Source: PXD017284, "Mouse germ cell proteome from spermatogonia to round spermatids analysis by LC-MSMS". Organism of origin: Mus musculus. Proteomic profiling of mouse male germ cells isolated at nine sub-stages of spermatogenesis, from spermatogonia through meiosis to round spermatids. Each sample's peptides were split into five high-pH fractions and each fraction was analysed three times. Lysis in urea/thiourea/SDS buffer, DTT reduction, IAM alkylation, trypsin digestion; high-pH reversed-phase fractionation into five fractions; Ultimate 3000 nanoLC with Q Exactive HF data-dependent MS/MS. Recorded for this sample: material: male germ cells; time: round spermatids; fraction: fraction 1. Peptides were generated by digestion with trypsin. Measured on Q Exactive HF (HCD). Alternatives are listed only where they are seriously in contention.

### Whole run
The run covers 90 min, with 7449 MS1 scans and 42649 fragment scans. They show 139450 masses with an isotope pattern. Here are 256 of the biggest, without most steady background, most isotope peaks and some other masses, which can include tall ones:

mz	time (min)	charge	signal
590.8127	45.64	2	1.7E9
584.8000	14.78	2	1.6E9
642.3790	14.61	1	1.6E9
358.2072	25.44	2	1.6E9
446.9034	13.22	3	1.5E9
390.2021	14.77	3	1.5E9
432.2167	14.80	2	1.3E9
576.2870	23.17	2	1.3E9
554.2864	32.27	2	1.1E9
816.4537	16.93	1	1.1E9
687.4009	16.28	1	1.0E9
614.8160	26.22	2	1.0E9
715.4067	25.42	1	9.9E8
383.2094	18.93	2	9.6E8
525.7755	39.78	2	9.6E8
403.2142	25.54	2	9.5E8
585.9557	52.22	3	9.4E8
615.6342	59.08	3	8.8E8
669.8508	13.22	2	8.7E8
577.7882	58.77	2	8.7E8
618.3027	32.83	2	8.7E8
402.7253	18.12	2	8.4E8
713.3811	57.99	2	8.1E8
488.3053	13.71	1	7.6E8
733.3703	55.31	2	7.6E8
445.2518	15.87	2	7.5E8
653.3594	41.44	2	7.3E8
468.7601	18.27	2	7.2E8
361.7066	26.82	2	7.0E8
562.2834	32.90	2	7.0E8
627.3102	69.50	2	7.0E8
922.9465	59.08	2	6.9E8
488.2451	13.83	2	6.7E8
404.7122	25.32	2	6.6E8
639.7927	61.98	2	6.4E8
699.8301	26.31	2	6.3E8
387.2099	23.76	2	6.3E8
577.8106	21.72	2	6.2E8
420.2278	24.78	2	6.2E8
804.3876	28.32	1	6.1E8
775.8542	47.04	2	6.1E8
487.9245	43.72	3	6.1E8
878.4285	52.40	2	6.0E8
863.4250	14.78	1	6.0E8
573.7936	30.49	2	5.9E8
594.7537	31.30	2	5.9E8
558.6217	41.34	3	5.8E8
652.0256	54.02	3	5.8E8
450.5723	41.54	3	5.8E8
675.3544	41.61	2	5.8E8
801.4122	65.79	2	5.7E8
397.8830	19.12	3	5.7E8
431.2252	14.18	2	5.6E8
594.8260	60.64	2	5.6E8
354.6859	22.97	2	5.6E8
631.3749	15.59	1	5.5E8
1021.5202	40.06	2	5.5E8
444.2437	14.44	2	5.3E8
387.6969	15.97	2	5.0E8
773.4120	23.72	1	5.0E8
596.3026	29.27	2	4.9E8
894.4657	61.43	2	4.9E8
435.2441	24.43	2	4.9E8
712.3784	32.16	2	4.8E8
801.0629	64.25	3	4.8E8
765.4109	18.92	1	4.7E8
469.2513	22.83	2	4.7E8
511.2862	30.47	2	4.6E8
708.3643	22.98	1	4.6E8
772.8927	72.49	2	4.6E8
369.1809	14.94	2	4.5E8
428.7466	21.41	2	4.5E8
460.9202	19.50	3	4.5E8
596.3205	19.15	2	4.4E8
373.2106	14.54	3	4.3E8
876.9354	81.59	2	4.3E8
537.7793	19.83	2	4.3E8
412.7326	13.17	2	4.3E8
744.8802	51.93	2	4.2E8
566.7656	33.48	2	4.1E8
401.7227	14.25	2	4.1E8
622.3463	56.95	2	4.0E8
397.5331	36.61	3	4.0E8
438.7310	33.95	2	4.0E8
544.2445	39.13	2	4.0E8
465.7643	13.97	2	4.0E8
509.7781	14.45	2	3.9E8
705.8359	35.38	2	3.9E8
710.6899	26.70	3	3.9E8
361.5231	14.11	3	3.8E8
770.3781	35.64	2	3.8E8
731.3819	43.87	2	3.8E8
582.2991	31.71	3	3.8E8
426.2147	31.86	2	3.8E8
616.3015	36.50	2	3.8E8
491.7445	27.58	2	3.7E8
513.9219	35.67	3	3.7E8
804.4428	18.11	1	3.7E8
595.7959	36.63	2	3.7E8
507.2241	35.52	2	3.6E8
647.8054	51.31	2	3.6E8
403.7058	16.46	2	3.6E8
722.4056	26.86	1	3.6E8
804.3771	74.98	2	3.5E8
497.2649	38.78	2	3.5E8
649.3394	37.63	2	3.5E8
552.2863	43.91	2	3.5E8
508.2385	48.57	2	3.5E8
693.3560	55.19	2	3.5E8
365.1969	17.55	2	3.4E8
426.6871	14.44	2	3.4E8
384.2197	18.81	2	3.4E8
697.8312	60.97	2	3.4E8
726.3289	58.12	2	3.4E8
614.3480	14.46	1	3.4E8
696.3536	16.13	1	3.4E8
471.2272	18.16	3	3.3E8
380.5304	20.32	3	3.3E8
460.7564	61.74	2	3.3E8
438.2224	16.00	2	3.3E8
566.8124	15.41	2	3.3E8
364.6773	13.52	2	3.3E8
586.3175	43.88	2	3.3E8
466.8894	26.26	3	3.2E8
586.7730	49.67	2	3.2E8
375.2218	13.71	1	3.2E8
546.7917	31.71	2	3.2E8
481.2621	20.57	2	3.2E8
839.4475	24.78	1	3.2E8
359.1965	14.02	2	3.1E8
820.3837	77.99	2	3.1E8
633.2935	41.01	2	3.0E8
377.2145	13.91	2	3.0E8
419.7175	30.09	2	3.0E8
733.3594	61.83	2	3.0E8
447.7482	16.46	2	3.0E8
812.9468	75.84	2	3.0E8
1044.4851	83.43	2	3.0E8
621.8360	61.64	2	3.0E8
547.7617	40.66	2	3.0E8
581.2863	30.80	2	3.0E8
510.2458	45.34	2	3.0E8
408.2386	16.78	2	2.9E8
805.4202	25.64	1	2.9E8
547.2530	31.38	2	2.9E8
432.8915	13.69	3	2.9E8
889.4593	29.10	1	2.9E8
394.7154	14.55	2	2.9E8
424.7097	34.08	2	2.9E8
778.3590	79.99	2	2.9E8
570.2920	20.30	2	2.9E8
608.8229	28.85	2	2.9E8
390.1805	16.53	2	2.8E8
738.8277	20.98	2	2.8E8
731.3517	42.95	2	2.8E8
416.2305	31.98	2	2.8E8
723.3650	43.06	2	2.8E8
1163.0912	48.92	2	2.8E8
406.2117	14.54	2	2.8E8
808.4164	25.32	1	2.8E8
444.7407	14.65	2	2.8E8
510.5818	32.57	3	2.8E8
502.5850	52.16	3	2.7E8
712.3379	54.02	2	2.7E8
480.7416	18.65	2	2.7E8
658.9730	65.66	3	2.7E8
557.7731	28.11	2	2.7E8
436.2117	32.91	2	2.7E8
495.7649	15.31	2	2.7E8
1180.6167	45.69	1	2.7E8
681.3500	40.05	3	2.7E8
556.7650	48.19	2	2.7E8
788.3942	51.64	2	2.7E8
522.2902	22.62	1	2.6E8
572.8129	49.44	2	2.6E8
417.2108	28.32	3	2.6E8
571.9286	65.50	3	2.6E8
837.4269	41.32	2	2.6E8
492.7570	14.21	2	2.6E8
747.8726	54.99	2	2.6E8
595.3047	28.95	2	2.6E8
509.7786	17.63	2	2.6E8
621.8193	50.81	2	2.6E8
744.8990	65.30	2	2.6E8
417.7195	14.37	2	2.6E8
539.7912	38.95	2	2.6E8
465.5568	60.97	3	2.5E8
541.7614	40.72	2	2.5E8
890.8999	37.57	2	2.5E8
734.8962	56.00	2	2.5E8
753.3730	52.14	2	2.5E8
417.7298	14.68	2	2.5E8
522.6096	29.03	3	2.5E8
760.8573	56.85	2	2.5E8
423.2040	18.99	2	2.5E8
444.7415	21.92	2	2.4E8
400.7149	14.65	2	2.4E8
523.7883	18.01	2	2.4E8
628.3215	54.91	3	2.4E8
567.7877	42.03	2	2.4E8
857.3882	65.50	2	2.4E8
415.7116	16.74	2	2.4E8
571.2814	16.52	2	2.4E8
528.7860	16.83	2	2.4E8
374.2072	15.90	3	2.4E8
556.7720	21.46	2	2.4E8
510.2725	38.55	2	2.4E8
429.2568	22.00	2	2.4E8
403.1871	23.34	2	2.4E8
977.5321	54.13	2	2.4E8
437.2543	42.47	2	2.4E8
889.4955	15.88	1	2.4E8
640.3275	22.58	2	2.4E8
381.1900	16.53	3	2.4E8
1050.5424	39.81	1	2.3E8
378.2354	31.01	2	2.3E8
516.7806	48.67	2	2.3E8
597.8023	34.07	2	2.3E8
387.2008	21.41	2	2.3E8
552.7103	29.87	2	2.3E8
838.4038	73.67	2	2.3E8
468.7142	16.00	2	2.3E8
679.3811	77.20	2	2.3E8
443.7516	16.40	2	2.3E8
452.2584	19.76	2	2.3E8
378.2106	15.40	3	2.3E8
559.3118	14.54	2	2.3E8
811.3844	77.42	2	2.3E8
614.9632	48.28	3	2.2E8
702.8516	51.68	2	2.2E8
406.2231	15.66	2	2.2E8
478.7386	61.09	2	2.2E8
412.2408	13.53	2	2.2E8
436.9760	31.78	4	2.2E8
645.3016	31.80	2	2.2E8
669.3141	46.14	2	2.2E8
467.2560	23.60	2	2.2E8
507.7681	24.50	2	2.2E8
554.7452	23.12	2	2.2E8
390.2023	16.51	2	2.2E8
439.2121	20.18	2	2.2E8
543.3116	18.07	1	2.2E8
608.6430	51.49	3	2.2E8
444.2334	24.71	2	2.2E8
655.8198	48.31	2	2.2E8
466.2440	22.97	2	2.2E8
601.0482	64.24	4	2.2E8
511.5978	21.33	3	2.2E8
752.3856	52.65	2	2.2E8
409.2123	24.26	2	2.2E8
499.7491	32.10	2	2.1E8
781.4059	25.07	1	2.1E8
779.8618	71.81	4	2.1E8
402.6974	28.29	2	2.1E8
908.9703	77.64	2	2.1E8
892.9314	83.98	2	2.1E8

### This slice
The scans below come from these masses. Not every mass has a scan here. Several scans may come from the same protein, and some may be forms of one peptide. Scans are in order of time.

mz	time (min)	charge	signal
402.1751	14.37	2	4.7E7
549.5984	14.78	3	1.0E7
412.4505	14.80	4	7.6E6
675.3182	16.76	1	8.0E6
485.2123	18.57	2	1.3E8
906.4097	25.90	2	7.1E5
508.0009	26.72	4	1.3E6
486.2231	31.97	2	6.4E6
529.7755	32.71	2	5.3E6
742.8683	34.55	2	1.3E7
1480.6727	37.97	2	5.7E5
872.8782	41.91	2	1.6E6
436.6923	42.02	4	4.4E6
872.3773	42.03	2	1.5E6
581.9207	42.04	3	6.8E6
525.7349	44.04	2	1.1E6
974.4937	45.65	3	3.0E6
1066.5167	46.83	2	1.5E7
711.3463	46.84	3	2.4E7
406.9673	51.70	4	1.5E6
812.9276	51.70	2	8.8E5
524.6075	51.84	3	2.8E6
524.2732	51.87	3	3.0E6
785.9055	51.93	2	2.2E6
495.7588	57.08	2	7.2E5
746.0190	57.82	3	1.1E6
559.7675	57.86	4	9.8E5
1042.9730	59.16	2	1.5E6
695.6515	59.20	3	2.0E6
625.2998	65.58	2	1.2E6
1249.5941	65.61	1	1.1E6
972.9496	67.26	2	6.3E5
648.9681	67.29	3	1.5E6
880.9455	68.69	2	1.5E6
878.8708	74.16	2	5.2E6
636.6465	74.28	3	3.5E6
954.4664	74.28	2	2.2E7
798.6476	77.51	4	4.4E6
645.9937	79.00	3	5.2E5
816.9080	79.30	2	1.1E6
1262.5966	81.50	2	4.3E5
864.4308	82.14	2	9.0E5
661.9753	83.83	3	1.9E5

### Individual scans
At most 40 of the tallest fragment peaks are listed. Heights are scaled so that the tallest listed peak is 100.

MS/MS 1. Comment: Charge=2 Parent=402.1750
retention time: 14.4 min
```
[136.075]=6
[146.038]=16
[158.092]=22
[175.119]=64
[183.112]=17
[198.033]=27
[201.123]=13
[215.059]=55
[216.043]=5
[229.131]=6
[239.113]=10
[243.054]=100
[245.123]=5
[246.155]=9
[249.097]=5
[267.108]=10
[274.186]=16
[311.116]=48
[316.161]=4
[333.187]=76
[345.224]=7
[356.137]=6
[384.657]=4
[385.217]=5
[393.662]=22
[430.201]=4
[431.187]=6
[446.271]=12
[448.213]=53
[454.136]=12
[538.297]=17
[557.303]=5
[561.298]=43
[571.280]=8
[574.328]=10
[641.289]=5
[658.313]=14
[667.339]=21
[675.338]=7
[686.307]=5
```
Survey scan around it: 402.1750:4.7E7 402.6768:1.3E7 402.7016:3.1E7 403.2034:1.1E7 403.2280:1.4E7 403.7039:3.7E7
Annotated peaks: no ion series assigned
Peptide: not identified

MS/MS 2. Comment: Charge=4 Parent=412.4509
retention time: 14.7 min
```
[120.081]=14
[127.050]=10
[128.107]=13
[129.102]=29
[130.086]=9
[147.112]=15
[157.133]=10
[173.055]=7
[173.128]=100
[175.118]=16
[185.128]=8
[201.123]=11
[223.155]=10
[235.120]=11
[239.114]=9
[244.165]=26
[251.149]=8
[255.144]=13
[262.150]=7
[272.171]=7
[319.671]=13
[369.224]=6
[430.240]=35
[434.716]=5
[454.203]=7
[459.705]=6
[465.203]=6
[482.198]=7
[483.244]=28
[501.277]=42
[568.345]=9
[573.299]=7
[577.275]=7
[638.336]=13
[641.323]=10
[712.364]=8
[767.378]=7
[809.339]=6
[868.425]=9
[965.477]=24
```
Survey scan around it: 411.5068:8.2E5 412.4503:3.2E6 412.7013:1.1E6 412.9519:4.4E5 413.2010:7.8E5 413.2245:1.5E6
Annotated peaks:
175.118  y1 +R
272.171  y2 +P
430.240  y4 +SA
501.277  y5 +A
638.336  y6 +H
319.671  y6++
767.378  y7 +E
868.425  y8 +T
434.716  y8++
965.477  y9 +P
483.244  y9++
201.123  b2 +TV
255.144  y2-NH3
173.128  a2
173.055  int(GD)
235.120  int(HP)
239.114  int(TH)
Peptide: TVGDATHPTEHASAPR - very high

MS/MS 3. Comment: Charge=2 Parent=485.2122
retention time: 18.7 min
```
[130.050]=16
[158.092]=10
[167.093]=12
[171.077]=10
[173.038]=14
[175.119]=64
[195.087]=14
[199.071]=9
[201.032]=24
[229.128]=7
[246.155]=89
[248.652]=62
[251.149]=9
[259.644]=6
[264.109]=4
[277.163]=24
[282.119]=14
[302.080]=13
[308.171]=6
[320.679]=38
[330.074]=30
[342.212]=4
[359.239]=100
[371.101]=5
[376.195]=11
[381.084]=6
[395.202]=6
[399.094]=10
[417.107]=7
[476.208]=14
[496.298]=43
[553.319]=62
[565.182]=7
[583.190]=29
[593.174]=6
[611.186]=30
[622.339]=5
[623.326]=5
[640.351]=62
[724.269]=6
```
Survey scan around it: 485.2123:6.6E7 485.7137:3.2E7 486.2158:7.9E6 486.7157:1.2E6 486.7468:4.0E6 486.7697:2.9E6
Annotated peaks: no ion series assigned
Peptide: not identified

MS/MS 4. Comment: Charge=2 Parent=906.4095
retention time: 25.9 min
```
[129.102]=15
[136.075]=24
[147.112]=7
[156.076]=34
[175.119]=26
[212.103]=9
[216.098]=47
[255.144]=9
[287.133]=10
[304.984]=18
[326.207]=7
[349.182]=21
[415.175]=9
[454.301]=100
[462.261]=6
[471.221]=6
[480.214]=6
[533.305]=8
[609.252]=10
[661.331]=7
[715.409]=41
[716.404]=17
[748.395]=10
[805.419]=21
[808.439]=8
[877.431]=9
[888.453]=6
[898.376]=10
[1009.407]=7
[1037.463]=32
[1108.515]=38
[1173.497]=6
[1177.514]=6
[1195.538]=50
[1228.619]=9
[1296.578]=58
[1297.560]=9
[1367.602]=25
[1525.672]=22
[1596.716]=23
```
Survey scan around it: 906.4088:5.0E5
Annotated peaks:
175.119  y1 +R
349.182  y3 +SS
462.261  y4 +L
533.305  y5 +A
748.395  y7 +SQ
877.431  y8 +E
1037.463  y9 +C[Carbamidomethyl]
1108.515  y10 +A
1195.538  y11 +S
1296.578  y12 +T
1367.602  y13 +A
1525.672  y15 +GT
1596.716  y16 +A
216.098  b2 +SQ
287.133  b3 +A
1177.514  y11-H2O
Peptide: SQAGTATSAC[Carbamidomethyl]ESQALSSR - very high

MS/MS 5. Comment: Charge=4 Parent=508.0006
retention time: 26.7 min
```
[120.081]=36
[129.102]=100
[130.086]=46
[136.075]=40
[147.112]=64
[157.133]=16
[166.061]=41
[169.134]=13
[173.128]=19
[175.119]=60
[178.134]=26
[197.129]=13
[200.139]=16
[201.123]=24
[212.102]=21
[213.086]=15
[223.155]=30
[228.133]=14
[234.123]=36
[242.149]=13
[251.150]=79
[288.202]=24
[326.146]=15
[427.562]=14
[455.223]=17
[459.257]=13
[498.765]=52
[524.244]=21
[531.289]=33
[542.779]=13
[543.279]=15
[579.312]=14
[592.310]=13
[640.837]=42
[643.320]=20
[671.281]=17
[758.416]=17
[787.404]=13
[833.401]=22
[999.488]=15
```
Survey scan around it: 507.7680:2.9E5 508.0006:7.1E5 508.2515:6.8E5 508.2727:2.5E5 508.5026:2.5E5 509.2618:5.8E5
Annotated peaks:
147.112  y1 +K
579.312  y5
787.404  y7 +AH
999.488  y9 +PN[Deamidated]
251.150  b2 +LH
129.102  y1-H2O
130.086  y1-NH3
223.155  a2
326.146  int(NPN)
455.223  int(PDKN)
120.081  imm(F)
Peptide: LHPDKNPNNPN[Deamidated]AHGDFLK - moderate or LHPDKNPNN[Deamidated]PNAHGDFLK - very low or LHPDKNPN[Deamidated]NPNAHGDFLK - very low or LHPDKN[Deamidated]PNNPNAHGDFLK - very low
The site of the modification is ambiguous.

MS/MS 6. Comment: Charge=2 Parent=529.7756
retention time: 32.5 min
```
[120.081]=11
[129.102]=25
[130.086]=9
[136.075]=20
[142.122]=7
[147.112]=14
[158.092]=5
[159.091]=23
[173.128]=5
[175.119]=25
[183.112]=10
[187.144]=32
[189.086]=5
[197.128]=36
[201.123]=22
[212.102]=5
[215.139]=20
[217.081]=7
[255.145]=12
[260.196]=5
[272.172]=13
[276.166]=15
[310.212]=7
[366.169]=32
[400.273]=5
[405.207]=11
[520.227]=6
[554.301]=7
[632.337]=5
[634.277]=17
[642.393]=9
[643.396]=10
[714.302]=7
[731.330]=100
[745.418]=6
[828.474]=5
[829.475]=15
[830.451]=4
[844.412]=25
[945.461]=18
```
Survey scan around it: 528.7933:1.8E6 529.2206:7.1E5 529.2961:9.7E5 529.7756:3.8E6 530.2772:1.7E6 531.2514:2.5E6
Annotated peaks:
175.119  y1 +R
276.166  y2 +T
405.207  y3 +E
634.277  y5 +ND
731.330  y6 +P
366.169  y6++
844.412  y7 +L
945.461  y8 +T
215.139  b2 +IT
158.092  y1-NH3
714.302  y6-NH3
197.128  b2-H2O
310.212  b3-H2O
187.144  a2
212.102  int(PN)
Peptide: ITLPNDETR - very high

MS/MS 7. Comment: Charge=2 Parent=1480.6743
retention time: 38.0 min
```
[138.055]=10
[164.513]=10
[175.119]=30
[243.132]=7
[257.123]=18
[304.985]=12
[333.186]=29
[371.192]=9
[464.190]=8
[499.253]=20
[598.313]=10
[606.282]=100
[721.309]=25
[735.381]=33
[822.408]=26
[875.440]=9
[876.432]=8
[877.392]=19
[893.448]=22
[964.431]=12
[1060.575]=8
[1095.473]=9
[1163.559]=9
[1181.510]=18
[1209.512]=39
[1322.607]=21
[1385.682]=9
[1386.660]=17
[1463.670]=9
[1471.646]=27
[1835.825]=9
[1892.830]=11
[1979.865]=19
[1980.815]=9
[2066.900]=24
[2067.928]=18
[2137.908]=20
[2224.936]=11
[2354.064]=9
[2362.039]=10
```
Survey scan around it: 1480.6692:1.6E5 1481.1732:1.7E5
Annotated peaks:
175.119  y1 +R
333.186  y3 +GT
606.282  y6 +SGE
721.309  y7 +D
877.392  y9 +GV
964.431  y10 +S
1095.473  y11 +M
1209.512  y12 +N
1322.607  y13 +I
1835.825  y19
1892.830  y20 +G
1979.865  y21 +S
2066.900  y22 +S
2137.908  y23 +A
2224.936  y24 +S
2362.039  y25 +H
1181.510  y25++
243.132  b2 +LE
371.192  b3 +Q
499.253  b4 +Q
598.313  b5 +V
735.381  b6 +H
822.408  b7 +S
893.448  b8 +A
2354.064  b24
875.440  b8-H2O
876.432  b8-NH3
1471.646  precursor-NH3++
257.123  int(QQ)
Peptide: LEQQVHSASSGPNSGSAINMSGVDSGEGTR picked at isotope +1 - very high

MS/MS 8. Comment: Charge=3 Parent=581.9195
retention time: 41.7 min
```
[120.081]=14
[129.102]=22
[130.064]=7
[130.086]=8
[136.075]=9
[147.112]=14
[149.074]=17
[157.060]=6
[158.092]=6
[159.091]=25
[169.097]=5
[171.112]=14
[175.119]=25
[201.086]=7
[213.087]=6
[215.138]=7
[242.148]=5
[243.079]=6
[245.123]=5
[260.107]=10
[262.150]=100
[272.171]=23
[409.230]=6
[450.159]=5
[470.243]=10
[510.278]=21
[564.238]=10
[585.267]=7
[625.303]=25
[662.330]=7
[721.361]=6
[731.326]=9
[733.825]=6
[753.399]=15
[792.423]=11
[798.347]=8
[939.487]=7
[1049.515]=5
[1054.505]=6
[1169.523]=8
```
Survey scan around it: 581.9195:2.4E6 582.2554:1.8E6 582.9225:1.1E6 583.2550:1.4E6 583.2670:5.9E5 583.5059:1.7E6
Annotated peaks:
175.119  y1 +R
272.171  y2 +P
409.230  y3 +H
510.278  y4 +T
625.303  y5 +D
753.399  y6 +K
939.487  y7 +W
470.243  y7++
1054.505  y8 +D
1169.523  y9 +D
585.267  y9++
260.107  b2 +MQ
158.092  y1-NH3
733.825  y11-H2O++
798.347  y12-NH3++
243.079  b2-NH3
159.091  imm(W)
Peptide: MQEWDDWKDTHPR - very high

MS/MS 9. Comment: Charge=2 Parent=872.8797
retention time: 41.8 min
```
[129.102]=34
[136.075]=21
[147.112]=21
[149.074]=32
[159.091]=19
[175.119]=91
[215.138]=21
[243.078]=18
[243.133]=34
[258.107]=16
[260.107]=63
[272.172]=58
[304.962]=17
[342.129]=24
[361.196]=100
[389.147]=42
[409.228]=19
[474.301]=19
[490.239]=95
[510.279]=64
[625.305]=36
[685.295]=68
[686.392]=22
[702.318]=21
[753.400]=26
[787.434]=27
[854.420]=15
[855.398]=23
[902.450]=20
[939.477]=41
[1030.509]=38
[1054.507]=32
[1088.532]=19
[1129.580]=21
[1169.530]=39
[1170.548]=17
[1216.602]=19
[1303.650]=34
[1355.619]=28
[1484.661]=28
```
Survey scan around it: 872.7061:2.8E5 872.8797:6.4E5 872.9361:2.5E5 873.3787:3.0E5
Annotated peaks:
175.119  y1 +R
272.172  y2 +P
409.228  y3 +H
510.279  y4 +T
625.305  y5 +D
753.400  y6 +K
939.477  y7 +W
1054.507  y8 +D
1169.530  y9 +D
1355.619  y10 +W
1484.661  y11 +E
260.107  b2 +MQ
389.147  b3 +E
243.078  b2-NH3
258.107  int(QE)
159.091  imm(W)
Peptide: MQEWDDWKDTHPR picked at isotope +1 - very high

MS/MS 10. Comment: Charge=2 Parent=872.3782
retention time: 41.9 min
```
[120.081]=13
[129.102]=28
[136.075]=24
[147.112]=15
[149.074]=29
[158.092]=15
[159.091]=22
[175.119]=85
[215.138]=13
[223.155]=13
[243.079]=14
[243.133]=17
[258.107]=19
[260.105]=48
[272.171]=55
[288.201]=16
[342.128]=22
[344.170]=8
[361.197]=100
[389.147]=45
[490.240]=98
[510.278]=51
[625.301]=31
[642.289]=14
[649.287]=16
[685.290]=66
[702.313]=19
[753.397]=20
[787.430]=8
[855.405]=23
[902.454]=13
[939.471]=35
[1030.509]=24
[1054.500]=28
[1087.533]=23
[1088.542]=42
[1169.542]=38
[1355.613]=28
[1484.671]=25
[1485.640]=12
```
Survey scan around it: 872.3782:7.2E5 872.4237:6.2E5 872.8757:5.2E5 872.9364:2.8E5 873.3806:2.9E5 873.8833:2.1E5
Same neutral mass as scan 8, in a different charge state and at about the same time. Shared peaks include that scan's y1, y2, y4, y5, y6, y7, y8 and y9.
Annotated peaks:
175.119  y1 +R
272.171  y2 +P
510.278  y4 +TH
625.301  y5 +D
753.397  y6 +K
939.471  y7 +W
1054.500  y8 +D
1169.542  y9 +D
1355.613  y10 +W
1484.671  y11 +E
260.105  b2 +MQ
389.147  b3 +E
158.092  y1-NH3
243.079  b2-NH3
258.107  int(QE)
159.091  imm(W)
Peptide: MQEWDDWKDTHPR - very high

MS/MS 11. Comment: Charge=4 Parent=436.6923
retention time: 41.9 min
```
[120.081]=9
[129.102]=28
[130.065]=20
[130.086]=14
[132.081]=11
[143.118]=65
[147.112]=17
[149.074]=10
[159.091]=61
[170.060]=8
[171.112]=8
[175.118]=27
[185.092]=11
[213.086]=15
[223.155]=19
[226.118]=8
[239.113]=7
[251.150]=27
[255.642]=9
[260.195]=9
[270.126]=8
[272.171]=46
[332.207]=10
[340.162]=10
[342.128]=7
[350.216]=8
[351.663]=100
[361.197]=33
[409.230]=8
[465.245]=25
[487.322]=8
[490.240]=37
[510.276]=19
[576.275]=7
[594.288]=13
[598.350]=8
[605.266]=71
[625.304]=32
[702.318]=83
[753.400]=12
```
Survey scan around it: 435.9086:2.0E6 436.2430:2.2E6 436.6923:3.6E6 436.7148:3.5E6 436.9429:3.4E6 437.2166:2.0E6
The same neutral mass as scan 10, in a different charge state and at about the same time. The peaks in common include that scan's y1, y2, y4, y5 and y6.
Annotated peaks:
175.118  y1 +R
272.171  y2 +P
409.230  y3 +H
510.276  y4 +T
255.642  y4++
625.304  y5 +D
753.400  y6 +K
159.091  imm(W)
Peptide: MQEWDDWKDTHPR - very high
Probably mixed in: HLVDEPQNLIK (3+), giving y1 147.112, b2 251.150, y2 260.195, b3 350.216, b4 465.245, y4 487.322, b5 594.288

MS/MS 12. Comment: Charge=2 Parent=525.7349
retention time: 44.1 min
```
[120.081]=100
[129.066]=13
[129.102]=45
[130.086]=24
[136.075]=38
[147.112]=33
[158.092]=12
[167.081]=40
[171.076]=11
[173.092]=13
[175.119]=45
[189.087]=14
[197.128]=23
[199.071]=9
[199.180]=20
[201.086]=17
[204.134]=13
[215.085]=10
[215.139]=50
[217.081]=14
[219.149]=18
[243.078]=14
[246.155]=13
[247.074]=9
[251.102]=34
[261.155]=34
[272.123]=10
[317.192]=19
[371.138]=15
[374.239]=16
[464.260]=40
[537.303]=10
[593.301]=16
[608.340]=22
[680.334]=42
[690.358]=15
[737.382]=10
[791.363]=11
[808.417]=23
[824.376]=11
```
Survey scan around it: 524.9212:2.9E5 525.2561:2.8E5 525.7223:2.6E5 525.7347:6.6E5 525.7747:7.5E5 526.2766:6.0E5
Annotated peaks:
175.119  y1 +R
246.155  y2 +A
317.192  y3 +A
464.260  y4 +F
593.301  y5 +E
680.334  y6 +S
243.078  b2 +[Gln->pyro-Glu]-QM
371.138  b3 +Q
158.092  y1-NH3
791.363  y7-NH3
215.085  a2
120.081  imm(F)
Peptide: [Gln->pyro-Glu]-QMQSEFAAR - very high
Probably mixed in: EIAEAYLGGK (2+), giving y1 147.112, y2 204.134, y3 261.155, y4 374.239, y5 537.303, y6 608.340, y7 737.382, y8 808.417

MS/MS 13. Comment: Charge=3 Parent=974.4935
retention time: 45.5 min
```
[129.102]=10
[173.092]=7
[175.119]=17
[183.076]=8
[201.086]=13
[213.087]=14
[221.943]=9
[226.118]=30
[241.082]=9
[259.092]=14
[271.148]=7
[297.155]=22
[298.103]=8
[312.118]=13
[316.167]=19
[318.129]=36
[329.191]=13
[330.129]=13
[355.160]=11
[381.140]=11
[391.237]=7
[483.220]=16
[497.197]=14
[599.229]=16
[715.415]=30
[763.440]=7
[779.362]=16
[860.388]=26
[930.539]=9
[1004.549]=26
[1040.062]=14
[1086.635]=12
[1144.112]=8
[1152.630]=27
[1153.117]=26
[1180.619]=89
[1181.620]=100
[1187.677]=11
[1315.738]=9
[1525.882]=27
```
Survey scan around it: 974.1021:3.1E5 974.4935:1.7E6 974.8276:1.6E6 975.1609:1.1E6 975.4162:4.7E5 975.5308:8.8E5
Annotated peaks:
391.237  y3 +IMK
715.415  y6 +PQV
930.539  y8 +SK
1086.635  y10 +GV
1187.677  y11 +T
1315.738  y12 +Q
1525.882  y14 +PI
763.440  y14++
1004.549  y18++
1040.062  y19++ +A
1152.630  y21++ +PQ
201.086  b2 +EA
330.129  b3 +E
129.102  y1-H2O
1144.112  y21-NH3++
183.076  b2-H2O
312.118  b3-H2O
599.229  b6-H2O
173.092  a2
297.155  int(PQA)
355.160  int(PEQ)
483.220  int(PEQQ)
Peptide: EAEEGTPQAPEQQPIQTGVSKPQVIMK picked at isotope +1 - high

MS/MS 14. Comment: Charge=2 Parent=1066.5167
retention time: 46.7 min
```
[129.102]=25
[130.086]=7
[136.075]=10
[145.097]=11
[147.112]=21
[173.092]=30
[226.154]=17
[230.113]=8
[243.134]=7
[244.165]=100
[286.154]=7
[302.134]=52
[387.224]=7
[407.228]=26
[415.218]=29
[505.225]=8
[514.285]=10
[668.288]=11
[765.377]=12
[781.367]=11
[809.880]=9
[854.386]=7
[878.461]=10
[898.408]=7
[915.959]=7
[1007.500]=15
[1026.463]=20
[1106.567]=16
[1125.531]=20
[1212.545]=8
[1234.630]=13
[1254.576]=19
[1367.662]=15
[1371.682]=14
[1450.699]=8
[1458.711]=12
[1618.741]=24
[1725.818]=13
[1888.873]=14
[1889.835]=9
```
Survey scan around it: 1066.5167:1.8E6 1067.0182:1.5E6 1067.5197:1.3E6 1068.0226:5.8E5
Annotated peaks:
147.112  y1 +K
244.165  y2 +P
407.228  y3 +Y
765.377  y6 +TQE
878.461  y7 +L
1007.500  y8 +E
1106.567  y9 +V
1234.630  y10 +Q
1371.682  y11 +H
1458.711  y12 +S
1618.741  y13 +C[Carbamidomethyl]
809.880  y13++
915.959  y15++ +LV
173.092  b2 +TA
302.134  b3 +E
415.218  b4 +L
514.285  b5 +V
898.408  b8 +C[Carbamidomethyl]SH
1026.463  b9 +Q
1125.531  b10 +V
1254.576  b11 +E
1367.662  b12 +L
1725.818  b15 +TQE
1888.873  b16 +Y
129.102  y1-H2O
130.086  y1-NH3
226.154  y2-H2O
505.225  b9-NH3++
1450.699  b13-H2O
145.097  a2
387.224  a4
230.113  int(TQ)
243.134  int(EL)
136.075  imm(Y)
Peptide: TAELVC[Carbamidomethyl]SHQVELTQEYPK - very high

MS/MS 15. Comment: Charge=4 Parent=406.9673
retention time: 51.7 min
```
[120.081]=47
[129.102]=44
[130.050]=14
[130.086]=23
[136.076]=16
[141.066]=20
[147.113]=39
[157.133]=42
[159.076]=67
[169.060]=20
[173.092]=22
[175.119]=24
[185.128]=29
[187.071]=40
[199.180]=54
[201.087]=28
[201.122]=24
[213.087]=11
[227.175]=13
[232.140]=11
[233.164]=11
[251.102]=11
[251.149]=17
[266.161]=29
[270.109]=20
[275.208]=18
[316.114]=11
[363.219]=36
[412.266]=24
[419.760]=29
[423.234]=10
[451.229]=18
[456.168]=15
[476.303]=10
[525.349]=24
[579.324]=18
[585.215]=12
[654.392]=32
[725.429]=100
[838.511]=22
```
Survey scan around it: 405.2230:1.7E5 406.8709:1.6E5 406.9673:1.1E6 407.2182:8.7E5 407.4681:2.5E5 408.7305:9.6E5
Annotated peaks:
147.113  y1 +K
275.208  y2 +K
412.266  y3 +H
525.349  y4 +L
654.392  y5 +E
725.429  y6 +A
363.219  y6++
838.511  y7 +I
419.760  y7++
476.303  y8++ +L
187.071  b2 +DA
316.114  b3 +E
129.102  y1-H2O
130.086  y1-NH3
169.060  b2-H2O
456.168  b5-H2O
585.215  b6-H2O
159.076  a2
157.133  int(AL-CO)
173.092  int(AE-CO)
185.128  int(AL)
199.180  int(LI-CO)
201.087  int(AE)
227.175  int(LI)
251.149  int(LH)
266.161  int(HK)
451.229  int(AELH)
Peptide: DAEGTEALIAELHKK - very high

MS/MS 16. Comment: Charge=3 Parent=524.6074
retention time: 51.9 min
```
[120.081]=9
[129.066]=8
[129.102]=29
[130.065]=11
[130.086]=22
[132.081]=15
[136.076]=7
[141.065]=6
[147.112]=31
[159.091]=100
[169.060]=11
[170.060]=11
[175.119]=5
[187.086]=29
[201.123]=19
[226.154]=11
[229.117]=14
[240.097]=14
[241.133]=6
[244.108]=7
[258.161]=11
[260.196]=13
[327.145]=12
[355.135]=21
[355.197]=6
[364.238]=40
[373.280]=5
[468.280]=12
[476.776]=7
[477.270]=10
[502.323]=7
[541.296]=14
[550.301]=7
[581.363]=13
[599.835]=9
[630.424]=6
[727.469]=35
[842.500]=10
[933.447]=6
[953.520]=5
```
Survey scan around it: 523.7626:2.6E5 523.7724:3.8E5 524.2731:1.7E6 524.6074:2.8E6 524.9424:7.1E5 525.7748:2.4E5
Annotated peaks:
147.112  y1 +K
260.196  y2 +L
373.280  y3 +I
502.323  y4 +E
727.469  y6 +PK
364.238  y6++
842.500  y7 +D
550.301  y9++ +EQ
599.835  y10++ +V
129.102  y1-H2O
130.086  y1-NH3
953.520  y8-NH3
476.776  y8-H2O++
477.270  y8-NH3++
541.296  y9-H2O++
169.060  b2-H2O
355.135  b3-H2O
201.123  int(VE-CO)
226.154  int(PK)
229.117  int(VE)
244.108  int(GW)
355.197  int(PKE)
468.280  int(PKEI)
581.363  int(PKEIL)
159.091  imm(W)
Peptide: EGWVEQDPKEILK picked at isotope +1 - very high

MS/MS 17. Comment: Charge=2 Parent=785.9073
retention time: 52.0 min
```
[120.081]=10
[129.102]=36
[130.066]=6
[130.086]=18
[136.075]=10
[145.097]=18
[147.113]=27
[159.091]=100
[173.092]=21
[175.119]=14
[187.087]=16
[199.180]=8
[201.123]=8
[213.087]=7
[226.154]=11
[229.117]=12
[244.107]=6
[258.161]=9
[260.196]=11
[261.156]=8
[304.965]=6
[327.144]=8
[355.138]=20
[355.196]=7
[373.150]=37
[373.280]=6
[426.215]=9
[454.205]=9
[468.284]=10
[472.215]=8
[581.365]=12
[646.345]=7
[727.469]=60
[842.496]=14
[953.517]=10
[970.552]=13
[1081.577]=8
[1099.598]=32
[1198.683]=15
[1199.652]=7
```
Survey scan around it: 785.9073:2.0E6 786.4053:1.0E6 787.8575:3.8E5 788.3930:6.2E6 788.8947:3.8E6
Annotated peaks:
147.113  y1 +K
260.196  y2 +L
373.280  y3 +I
727.469  y6 +PKE
842.496  y7 +D
970.552  y8 +Q
1099.598  y9 +E
373.150  b3 +EGW
472.215  b4 +V
129.102  y1-H2O
130.086  y1-NH3
1081.577  y9-H2O
355.138  b3-H2O
454.205  b4-H2O
201.123  int(VE-CO)
213.087  int(DP)
226.154  int(PK)
229.117  int(VE)
244.107  int(GW)
355.196  int(PKE)
468.284  int(PKEI)
581.365  int(PKEIL)
159.091  imm(W)
Peptide: EGWVEQDPKEILK - very high

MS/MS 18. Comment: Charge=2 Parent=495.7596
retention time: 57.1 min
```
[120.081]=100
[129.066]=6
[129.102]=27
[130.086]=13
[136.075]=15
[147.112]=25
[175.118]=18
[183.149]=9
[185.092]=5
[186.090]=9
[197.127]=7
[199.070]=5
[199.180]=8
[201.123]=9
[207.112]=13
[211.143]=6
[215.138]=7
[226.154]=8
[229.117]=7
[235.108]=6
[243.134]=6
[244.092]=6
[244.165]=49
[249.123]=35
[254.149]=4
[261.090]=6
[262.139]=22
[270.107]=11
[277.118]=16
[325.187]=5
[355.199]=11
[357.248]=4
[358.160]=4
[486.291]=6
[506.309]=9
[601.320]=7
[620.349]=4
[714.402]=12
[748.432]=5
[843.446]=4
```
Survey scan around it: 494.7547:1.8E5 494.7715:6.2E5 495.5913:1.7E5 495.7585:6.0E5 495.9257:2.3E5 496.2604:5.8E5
Annotated peaks:
147.112  y1 +K
244.165  y2 +P
486.291  y4 +IE
601.320  y5 +D
714.402  y6 +L
843.446  y7 +E
277.118  b2 +FE
129.102  y1-H2O
130.086  y1-NH3
226.154  y2-H2O
355.199  y3-H2O
249.123  a2
201.123  int(LD-CO)
215.138  int(EL-CO)
229.117  int(LD)
243.134  int(EL)
358.160  int(ELD)
120.081  imm(F)
Peptide: FELDIEPK - very high

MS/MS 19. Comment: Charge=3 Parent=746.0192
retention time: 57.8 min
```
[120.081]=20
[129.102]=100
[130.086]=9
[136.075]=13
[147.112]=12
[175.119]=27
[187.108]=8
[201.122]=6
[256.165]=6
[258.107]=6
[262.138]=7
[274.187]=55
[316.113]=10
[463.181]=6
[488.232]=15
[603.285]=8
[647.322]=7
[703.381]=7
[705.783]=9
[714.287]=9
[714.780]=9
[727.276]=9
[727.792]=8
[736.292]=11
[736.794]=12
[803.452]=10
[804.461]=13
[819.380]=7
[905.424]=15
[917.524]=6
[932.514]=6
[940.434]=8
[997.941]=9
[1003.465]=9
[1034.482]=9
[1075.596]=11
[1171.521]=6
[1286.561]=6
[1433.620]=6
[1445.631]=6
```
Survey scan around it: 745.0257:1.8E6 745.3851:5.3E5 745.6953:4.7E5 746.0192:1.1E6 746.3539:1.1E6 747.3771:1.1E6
Annotated peaks:
175.119  y1 +R
274.187  y2 +V
703.381  y6
905.424  y8 +SN[Deamidated]
1034.482  y9 +E
1171.521  y10 +H
1286.561  y11 +D
1433.620  y12 +F
940.434  y16++
997.941  y17++ +D
463.181  int(DAFE)
120.081  imm(F)
Peptide: IKDAFEVFDHESN[Deamidated]NTVDVR - high or IKDAFEVFDHESNN[Deamidated]TVDVR - very low
The site of the modification is ambiguous.

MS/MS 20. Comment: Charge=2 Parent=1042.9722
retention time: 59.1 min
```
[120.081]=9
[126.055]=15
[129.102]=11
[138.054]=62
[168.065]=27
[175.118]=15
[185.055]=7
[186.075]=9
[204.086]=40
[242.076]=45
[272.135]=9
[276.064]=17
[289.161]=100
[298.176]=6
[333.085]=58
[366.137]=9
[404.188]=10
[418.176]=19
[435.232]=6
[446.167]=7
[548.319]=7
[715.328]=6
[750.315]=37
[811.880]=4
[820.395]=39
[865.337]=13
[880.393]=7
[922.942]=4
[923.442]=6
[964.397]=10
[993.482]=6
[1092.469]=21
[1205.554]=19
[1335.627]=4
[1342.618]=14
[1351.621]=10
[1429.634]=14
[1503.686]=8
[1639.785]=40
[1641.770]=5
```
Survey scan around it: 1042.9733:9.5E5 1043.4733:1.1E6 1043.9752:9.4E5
Annotated peaks:
175.118  y1 +R
289.161  y2 +N
404.188  y3 +N[Deamidated]
750.315  y7
865.337  y8 +D
964.397  y9 +V
1092.469  y10 +Q
1205.554  y11 +L
1342.618  y12 +H
1429.634  y13 +S
715.328  y13++
1639.785  y15 +PL
820.395  y15++
276.064  b2 +DC[Carbamidomethyl]
333.085  b3 +G
446.167  b4 +I
880.393  b8
993.482  b9 +L
1335.627  b12 +QVD
272.135  y2-NH3
811.880  y15-NH3++
418.176  a4
298.176  int(PLS)
435.232  int(PLSH)
548.319  int(PLSHL)
Peptide: DC[Carbamidomethyl]GIPLSHLQVDGGMTN[Deamidated]NR - very high

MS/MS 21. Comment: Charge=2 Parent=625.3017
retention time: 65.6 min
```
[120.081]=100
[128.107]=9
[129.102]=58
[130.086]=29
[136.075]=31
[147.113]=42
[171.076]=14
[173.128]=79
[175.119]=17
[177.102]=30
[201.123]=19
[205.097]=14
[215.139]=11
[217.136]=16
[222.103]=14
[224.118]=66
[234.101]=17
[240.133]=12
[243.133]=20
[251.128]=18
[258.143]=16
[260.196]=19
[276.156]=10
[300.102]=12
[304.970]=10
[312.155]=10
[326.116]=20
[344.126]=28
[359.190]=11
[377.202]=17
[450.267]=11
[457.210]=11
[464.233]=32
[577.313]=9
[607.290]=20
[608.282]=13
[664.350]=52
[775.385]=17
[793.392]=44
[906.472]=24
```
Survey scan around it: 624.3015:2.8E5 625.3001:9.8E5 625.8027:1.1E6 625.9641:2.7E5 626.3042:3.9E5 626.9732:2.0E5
Annotated peaks:
147.113  y1 +K
276.156  y2 +E
377.202  y3 +T
464.233  y4 +S
577.313  y5 +L
664.350  y6 +S
793.392  y7 +E
906.472  y8 +L
344.126  b3 +[Gln->pyro-Glu]-QTM
457.210  b4 +L
129.102  y1-H2O
130.086  y1-NH3
258.143  y2-H2O
359.190  y3-H2O
775.385  y7-H2O
326.116  b3-H2O
Peptide: [Gln->pyro-Glu]-QTMLESLSTEK - very high

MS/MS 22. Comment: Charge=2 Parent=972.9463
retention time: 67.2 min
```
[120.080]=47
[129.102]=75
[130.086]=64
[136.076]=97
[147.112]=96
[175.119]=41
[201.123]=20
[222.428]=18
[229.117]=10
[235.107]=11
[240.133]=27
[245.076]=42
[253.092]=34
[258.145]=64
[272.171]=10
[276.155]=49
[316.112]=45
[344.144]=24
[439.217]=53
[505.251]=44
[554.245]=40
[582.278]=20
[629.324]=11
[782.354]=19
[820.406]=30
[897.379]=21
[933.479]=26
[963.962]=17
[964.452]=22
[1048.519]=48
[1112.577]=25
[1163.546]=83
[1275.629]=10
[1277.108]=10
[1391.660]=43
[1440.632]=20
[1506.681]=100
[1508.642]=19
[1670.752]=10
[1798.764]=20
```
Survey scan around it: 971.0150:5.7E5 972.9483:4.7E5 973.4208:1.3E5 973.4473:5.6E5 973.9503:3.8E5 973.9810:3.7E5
Annotated peaks:
147.112  y1 +K
276.155  y2 +E
439.217  y3 +Y
554.245  y4 +D
782.354  y6 +LD
897.379  y7 +D
235.107  b2 +FS
505.251  b4 +NR
820.406  b7 +PFA
1048.519  b9 +LD
1163.546  b10 +D
582.278  b10++
1391.660  b12 +LD
1506.681  b13 +D
129.102  y1-H2O
130.086  y1-NH3
258.145  y2-H2O
201.123  int(LD-CO)
229.117  int(LD)
344.144  int(LDD)
120.080  imm(F)
136.076  imm(Y)
Peptide: FSNRPFALDDLDDYEK - very high

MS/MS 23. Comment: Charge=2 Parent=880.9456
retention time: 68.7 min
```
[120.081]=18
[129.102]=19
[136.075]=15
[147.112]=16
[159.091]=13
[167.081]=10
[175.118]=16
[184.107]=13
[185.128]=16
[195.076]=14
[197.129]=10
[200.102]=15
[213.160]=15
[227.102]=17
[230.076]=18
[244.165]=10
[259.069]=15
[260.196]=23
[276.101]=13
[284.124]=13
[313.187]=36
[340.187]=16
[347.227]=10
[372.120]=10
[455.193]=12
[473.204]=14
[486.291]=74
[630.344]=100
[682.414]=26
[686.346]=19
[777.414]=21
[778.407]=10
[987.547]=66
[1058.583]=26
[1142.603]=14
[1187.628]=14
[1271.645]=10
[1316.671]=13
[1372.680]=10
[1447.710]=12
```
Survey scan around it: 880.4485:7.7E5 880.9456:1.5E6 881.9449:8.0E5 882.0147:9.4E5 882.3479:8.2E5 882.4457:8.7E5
Annotated peaks:
147.112  y1 +K
260.196  y2 +L
486.291  y4 +PE
682.414  y6 +PV
1142.603  y10
1271.645  y11 +E
276.101  b2 +QM[Oxidation]
129.102  y1-H2O
473.204  b4-NH3
340.187  int(LEP)
Peptide: QM[Oxidation]LTESMLEPVPELK - high
Probably mixed in: LAQMEEAPLFPGESIK (2+), giving b2 185.128, b3 313.187, y3 347.227, y6 630.344, y7 777.414, y9 987.547, y10 1058.583, y11 1187.628, y12 1316.671, y13 1447.710

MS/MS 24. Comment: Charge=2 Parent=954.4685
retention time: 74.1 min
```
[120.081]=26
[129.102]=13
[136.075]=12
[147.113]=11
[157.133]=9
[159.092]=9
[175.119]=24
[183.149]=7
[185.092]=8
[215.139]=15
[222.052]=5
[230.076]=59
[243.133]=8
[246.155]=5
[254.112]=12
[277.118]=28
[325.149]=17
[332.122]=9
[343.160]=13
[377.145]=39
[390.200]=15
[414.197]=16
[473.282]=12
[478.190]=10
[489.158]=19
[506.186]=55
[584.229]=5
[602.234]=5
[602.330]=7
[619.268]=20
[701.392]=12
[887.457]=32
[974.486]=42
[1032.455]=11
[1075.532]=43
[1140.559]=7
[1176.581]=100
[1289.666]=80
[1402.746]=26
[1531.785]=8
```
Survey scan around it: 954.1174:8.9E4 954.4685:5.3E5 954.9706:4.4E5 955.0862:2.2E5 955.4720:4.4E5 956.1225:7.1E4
Annotated peaks:
175.119  y1 +R
246.155  y2 +A
473.282  y4 +NL
701.392  y6 +VE
887.457  y8 +GE
974.486  y9 +S
1075.532  y10 +T
1176.581  y11 +T
1289.666  y12 +I
1402.746  y13 +I
1531.785  y14 +E
230.076  b2 +DN
377.145  b3 +F
506.186  b4 +E
619.268  b5 +I
489.158  b4-NH3
478.190  a4
215.139  int(IT)
243.133  int(EI)
277.118  int(FE)
325.149  int(VEN-H2O)
343.160  int(VEN)
390.200  int(FEI)
120.081  imm(F)
Peptide: DNFEIITTSGEVENLAR - very high

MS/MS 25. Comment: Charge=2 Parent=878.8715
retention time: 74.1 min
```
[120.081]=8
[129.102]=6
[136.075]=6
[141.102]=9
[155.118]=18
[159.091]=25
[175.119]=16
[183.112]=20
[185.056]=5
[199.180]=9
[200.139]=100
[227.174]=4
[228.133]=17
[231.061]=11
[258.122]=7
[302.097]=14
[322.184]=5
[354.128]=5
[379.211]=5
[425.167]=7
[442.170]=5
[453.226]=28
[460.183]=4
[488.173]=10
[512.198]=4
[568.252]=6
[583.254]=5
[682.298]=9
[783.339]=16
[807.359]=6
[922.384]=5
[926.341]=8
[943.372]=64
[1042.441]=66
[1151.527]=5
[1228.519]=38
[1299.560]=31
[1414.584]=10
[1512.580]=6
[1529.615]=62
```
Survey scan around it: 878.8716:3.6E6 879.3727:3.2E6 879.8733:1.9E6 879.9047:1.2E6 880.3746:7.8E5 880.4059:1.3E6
Annotated peaks:
175.119  y1 +R
322.184  y2 +F
453.226  y3 +M
568.252  y4 +D
682.298  y5 +N
783.339  y6 +T
943.372  y7 +C[Carbamidomethyl]
1042.441  y8 +V
1228.519  y9 +W
1299.560  y10 +A
1414.584  y11 +D
1529.615  y12 +N[Deamidated]
228.133  b2 +NI
926.341  y7-NH3
1512.580  y12-NH3
512.198  b5-NH3
200.139  a2
231.061  int(N[Deamidated]D)
258.122  int(AW)
302.097  int(N[Deamidated]DA)
488.173  int(N[Deamidated]DAW)
120.081  imm(F)
159.091  imm(W)
Peptide: NIN[Deamidated]DAWVC[Carbamidomethyl]TNDMFR - very high

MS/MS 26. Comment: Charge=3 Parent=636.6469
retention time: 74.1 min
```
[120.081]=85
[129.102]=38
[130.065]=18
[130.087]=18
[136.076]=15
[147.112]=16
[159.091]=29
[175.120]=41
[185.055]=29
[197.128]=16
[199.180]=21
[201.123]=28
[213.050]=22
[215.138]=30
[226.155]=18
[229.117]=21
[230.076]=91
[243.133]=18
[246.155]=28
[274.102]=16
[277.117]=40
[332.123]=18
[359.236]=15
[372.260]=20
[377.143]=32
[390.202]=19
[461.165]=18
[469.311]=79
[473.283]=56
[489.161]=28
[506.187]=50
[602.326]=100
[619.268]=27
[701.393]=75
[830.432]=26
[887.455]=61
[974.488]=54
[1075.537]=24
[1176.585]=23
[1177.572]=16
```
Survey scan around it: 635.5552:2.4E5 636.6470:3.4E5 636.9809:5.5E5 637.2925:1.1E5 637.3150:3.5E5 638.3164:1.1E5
The same neutral mass as scan 24, in a different charge state and at about the same time. The peaks in common include scan 24's y1, y2, y4, y6, y8, y9, y10 and y11.
Annotated peaks:
175.120  y1 +R
246.155  y2 +A
359.236  y3 +L
473.283  y4 +N
602.326  y5 +E
701.393  y6 +V
830.432  y7 +E
887.455  y8 +G
974.488  y9 +S
1075.537  y10 +T
1176.585  y11 +T
230.076  b2 +DN
377.143  b3 +F
506.187  b4 +E
619.268  b5 +I
213.050  b2-NH3
489.161  b4-NH3
197.128  int(IT-H2O)
201.123  int(EV-CO)
215.138  int(IT)
229.117  int(EV)
243.133  int(EI)
274.102  int(SGE)
277.117  int(FE)
390.202  int(FEI)
120.081  imm(F)
Peptide: DNFEIITTSGEVENLAR - very high

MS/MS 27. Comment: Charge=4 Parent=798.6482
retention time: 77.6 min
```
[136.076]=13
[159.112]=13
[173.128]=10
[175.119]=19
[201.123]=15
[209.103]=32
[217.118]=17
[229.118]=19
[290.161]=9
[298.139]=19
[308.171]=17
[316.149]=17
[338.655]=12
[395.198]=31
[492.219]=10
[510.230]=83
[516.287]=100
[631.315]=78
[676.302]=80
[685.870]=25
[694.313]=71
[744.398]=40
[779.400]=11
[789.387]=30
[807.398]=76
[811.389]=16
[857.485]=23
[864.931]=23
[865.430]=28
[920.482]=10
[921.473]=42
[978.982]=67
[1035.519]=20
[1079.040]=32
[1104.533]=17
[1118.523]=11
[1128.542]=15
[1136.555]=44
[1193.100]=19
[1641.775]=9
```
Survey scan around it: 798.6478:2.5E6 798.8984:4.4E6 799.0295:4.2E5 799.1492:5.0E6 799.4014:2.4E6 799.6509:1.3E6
Annotated peaks: no ion series assigned
Peptide: unassigned

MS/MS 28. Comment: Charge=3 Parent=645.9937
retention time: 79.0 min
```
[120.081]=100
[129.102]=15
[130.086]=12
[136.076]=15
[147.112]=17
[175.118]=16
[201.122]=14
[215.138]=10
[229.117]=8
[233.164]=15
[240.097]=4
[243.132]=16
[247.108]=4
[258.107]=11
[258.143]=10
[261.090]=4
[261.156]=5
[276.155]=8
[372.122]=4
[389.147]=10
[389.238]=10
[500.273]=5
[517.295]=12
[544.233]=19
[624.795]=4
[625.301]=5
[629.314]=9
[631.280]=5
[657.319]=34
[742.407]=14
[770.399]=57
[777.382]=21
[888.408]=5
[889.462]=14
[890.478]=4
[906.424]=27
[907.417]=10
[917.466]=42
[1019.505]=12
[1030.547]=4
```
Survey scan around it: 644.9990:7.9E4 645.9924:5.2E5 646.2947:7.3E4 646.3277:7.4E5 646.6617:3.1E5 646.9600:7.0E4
Annotated peaks:
147.112  y1 +K
276.155  y2 +E
389.238  y3 +L
517.295  y4 +Q
777.382  y6 +ME
906.424  y7 +E
1019.505  y8 +L
544.233  b4
657.319  b5 +L
770.399  b6 +L
917.466  b7 +F
1030.547  b8 +L
129.102  y1-H2O
130.086  y1-NH3
258.143  y2-H2O
500.273  y4-NH3
629.314  y5-NH3
888.408  y7-H2O
742.407  a6
215.138  int(EL-CO)
233.164  int(LF-CO)
240.097  int(EQ-H2O)
243.132  int(EL)
258.107  int(EQ)
261.090  int(EM)
261.156  int(LF)
389.147  int(MEQ)
120.081  imm(F)
Peptide: EREELLFLEMEQLEK - very high

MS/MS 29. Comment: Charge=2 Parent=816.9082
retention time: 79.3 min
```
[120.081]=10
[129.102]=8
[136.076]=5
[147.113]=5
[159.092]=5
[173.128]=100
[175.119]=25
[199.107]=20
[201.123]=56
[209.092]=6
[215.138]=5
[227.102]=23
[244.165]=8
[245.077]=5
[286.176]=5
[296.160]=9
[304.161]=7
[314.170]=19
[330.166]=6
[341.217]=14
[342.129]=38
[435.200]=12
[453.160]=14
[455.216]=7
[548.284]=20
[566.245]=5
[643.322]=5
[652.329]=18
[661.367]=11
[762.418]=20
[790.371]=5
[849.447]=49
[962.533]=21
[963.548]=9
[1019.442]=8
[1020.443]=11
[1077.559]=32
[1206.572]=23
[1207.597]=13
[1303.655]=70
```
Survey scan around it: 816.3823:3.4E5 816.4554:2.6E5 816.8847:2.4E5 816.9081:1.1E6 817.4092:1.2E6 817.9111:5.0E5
Annotated peaks:
175.119  y1 +R
304.161  y2 +E
435.200  y3 +M
548.284  y4 +L
661.367  y5 +I
762.418  y6 +T
849.447  y7 +S
962.533  y8 +L
1077.559  y9 +D
1303.655  y11 +PE
652.329  y11++
201.123  b2 +SL
330.166  b3 +E
643.322  y11-H2O++
173.128  a2
199.107  int(EP-CO)
209.092  int(EP-H2O)
215.138  int(TI)
227.102  int(EP)
245.077  int(ED)
342.129  int(PED)
455.216  int(PEDL)
Peptide: SLEPEDLSTILMER - very high

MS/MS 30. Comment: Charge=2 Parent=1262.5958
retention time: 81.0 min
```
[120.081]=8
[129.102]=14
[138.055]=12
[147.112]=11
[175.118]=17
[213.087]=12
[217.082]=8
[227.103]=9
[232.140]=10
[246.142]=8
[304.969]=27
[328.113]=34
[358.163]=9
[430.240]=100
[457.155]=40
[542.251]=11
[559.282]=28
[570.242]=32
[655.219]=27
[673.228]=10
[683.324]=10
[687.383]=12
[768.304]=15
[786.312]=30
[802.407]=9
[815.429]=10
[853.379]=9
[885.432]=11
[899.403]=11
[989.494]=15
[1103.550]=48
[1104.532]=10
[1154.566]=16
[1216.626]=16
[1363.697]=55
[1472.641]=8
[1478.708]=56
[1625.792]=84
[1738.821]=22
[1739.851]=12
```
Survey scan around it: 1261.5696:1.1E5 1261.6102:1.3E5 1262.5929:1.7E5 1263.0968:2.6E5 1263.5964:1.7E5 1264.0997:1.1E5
Annotated peaks:
175.118  y1 +R
232.140  y2 +G
430.240  y4 +PT
559.282  y5 +E
687.383  y6 +K
815.429  y7 +Q
989.494  y9 +SS
1103.550  y10 +N
1216.626  y11 +L
1363.697  y12 +F
1478.708  y13 +D
1625.792  y14 +F
1154.566  y20++
217.082  b2 +SE
673.228  b6
786.312  b7 +L
899.403  b8 +L
542.251  y5-NH3
885.432  y8-NH3
655.219  b6-H2O
768.304  b7-H2O
213.087  int(PD)
227.103  int(EP)
328.113  int(PDD)
457.155  int(EPDD)
570.242  int(PDDEL)
683.324  int(PDDELL)
120.081  imm(F)
Peptide: SEPDDELLFDFLNSSQKEPTGR - very high

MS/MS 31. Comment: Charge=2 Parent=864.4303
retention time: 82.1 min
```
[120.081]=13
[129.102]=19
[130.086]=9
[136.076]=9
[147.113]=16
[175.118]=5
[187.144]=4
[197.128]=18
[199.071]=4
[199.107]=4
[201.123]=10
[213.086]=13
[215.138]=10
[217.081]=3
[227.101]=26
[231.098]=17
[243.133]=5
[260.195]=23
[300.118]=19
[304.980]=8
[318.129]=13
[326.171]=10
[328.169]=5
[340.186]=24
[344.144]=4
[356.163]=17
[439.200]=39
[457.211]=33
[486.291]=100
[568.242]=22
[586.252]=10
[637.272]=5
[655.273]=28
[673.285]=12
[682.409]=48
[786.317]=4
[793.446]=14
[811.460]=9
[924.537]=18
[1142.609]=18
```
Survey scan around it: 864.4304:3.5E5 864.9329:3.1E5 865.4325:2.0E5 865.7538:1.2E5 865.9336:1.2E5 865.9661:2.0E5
Against scan 23, the neutral mass is about 33.03 Da lighter. The peaks in common include scan 23's y1, y2, y4, y6 and y10.
Annotated peaks:
147.113  y1 +K
260.195  y2 +L
486.291  y4 +PE
682.409  y6 +PV
811.460  y7 +E
924.537  y8 +L
1142.609  y10 +SM
356.163  b3 +[Gln->pyro-Glu]-QML
457.211  b4 +T
586.252  b5 +E
673.285  b6 +S
129.102  y1-H2O
130.086  y1-NH3
793.446  y7-H2O
439.200  b4-H2O
568.242  b5-H2O
655.273  b6-H2O
786.317  b7-H2O
328.169  a3
187.144  int(LT-CO)
197.128  int(PV)
199.071  int(ES-H2O)
199.107  int(EP-CO)
213.086  int(TE-H2O)
215.138  int(LT)
217.081  int(ES)
227.101  int(EP)
231.098  int(TE)
243.133  int(LE)
300.118  int(TES-H2O)
318.129  int(TES)
326.171  int(EPV)
340.186  int(LEP)
Peptide: [Gln->pyro-Glu]-QMLTESMLEPVPELK - very high

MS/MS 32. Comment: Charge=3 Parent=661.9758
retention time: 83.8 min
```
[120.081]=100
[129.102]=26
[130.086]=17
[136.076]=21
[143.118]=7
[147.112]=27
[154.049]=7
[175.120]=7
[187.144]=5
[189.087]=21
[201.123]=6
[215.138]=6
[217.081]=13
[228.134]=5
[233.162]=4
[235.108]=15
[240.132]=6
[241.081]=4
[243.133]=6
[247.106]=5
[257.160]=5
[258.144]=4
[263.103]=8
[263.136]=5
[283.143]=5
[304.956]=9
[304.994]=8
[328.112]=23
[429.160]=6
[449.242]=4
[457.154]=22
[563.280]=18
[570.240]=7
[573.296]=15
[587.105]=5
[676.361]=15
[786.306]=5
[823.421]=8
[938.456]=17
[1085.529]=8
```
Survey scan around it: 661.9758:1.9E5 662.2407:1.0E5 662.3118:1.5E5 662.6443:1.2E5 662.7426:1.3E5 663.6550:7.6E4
Compared with scan 30, this peptide measures about 540.27 Da lighter. Recurring here: scan 30's b2 and b7. Shifted by that mass: scan 30's y6 to 147.112 (y1 here), y10 to 563.280 (y5 here), y11 to 676.361 (y6 here), y12 to 823.421 (y7 here), y13 to 938.456 (y8 here).
Annotated peaks:
147.112  y1 +K
449.242  y4 +SSQ
563.280  y5 +N
676.361  y6 +L
823.421  y7 +F
938.456  y8 +D
1085.529  y9 +F
217.081  b2 +SE
429.160  b4 +PD
786.306  b7 +DEL
129.102  y1-H2O
130.086  y1-NH3
257.160  y2-H2O
258.144  y2-NH3
189.087  a2
215.138  int(EL-CO)
228.134  int(LN)
235.108  int(FD-CO)
243.133  int(EL)
263.103  int(FD)
328.112  int(PDD)
457.154  int(EPDD)
570.240  int(PDDEL)
120.081  imm(F)
Peptide: SEPDDELLFDFLNSSQK - very high

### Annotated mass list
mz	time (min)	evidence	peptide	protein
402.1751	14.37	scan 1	unknown	-
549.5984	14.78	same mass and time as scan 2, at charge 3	TVGDATHPTEHASAPR	Golga5
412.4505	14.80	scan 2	TVGDATHPTEHASAPR	Golga5
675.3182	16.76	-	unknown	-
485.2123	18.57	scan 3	unknown	-
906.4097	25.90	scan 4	SQAGTATSAC[Carbamidomethyl]ESQALSSR	Uncharacterized protein C2orf81 homolog (Q9DAQ4)
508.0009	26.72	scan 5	LHPDKNPNNPN[Deamidated]AHGDFLK (site uncertain)	Dnajc10
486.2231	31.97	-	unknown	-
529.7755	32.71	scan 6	ITLPNDETR	Ube4b
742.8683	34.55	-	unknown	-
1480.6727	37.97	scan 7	LEQQVHSASSGPNSGSAINMSGVDSGEGTR picked at isotope +1	Golga5
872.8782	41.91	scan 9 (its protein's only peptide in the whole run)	MQEWDDWKDTHPR picked at isotope +1	Igbp1b (rests on one peptide)
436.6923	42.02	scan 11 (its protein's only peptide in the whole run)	MQEWDDWKDTHPR	Igbp1b (rests on one peptide)
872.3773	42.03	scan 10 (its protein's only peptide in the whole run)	MQEWDDWKDTHPR	Igbp1b (rests on one peptide)
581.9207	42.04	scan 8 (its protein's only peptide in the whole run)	MQEWDDWKDTHPR	Igbp1b (rests on one peptide)
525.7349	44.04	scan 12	[Gln->pyro-Glu]-QMQSEFAAR	Golga5
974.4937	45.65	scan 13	EAEEGTPQAPEQQPIQTGVSKPQVIMK picked at isotope +1	Uncharacterized protein C2orf81 homolog (Q9DAQ4)
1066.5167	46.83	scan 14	TAELVC[Carbamidomethyl]SHQVELTQEYPK	Gk2
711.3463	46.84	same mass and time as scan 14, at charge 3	TAELVC[Carbamidomethyl]SHQVELTQEYPK	Gk2
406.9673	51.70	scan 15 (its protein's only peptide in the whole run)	DAEGTEALIAELHKK	Efcab2 (rests on one peptide)
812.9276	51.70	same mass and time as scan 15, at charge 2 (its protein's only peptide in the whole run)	DAEGTEALIAELHKK	Efcab2 (rests on one peptide)
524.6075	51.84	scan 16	EGWVEQDPKEILK picked at isotope +1	Gk2
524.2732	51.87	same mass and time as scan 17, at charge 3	EGWVEQDPKEILK	Gk2
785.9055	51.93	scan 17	EGWVEQDPKEILK	Gk2
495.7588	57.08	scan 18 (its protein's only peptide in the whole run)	FELDIEPK	Tmem259 (rests on one peptide)
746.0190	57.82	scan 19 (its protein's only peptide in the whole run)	IKDAFEVFDHESN[Deamidated]NTVDVR (site uncertain)	Efcab2 (rests on one peptide)
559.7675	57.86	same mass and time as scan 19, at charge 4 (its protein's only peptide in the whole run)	IKDAFEVFDHESN[Deamidated]NTVDVR (site uncertain)	Efcab2 (rests on one peptide)
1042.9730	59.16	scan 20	DC[Carbamidomethyl]GIPLSHLQVDGGMTN[Deamidated]NR	Gk2
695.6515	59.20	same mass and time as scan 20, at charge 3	DC[Carbamidomethyl]GIPLSHLQVDGGMTN[Deamidated]NR	Gk2
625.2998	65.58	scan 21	[Gln->pyro-Glu]-QTMLESLSTEK	Golga5
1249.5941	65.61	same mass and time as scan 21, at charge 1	[Gln->pyro-Glu]-QTMLESLSTEK	Golga5
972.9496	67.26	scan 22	FSNRPFALDDLDDYEK	Ttll12
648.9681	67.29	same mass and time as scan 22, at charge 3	FSNRPFALDDLDDYEK	Ttll12
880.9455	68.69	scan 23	QM[Oxidation]LTESMLEPVPELK	Ube4b
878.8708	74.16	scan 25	NIN[Deamidated]DAWVC[Carbamidomethyl]TNDMFR	Nutf2
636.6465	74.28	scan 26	DNFEIITTSGEVENLAR	Gk2
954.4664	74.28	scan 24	DNFEIITTSGEVENLAR	Gk2
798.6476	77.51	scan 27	unknown	-
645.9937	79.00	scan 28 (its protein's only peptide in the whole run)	EREELLFLEMEQLEK	Ppp4r4 (rests on one peptide)
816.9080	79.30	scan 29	SLEPEDLSTILMER	Gk2
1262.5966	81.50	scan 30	SEPDDELLFDFLNSSQKEPTGR	Golga5
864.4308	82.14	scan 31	[Gln->pyro-Glu]-QMLTESMLEPVPELK	Ube4b
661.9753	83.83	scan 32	SEPDDELLFDFLNSSQK	Golga5

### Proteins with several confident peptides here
- Scans 2, 7, 12, 21, 30 and 32: 6 peptides of Golgin subfamily A member 5 (Golga5, Q9QYE6). These scans cover residues 90-105, 116-137, 368-376, 600-610 and 620-649 of its 729 residues.
- Scans 4 and 13: 2 peptides of Uncharacterized protein C2orf81 homolog (Q9DAQ4). These scans cover residues 368-385 and 550-576 of its 598 residues.
- Scans 6, 23 and 31: 2 peptides of Ubiquitin conjugation factor E4 B (Ube4b, Q9ES00). These scans cover residues 589-597 and 1144-1158 of its 1173 residues.
- Scans 14, 16, 17, 20, 24, 26 and 29: 5 peptides of Glycerol kinase 2 (Gk2, Q9WU65). These scans cover residues 32-62, 334-350, 414-432 and 473-486 of its 554 residues.
- Scans 15 and 19: 2 peptides of Dynein regulatory complex protein 8 (Efcab2, Q9CQ46). These scans cover residues 6-39 of its 164 residues.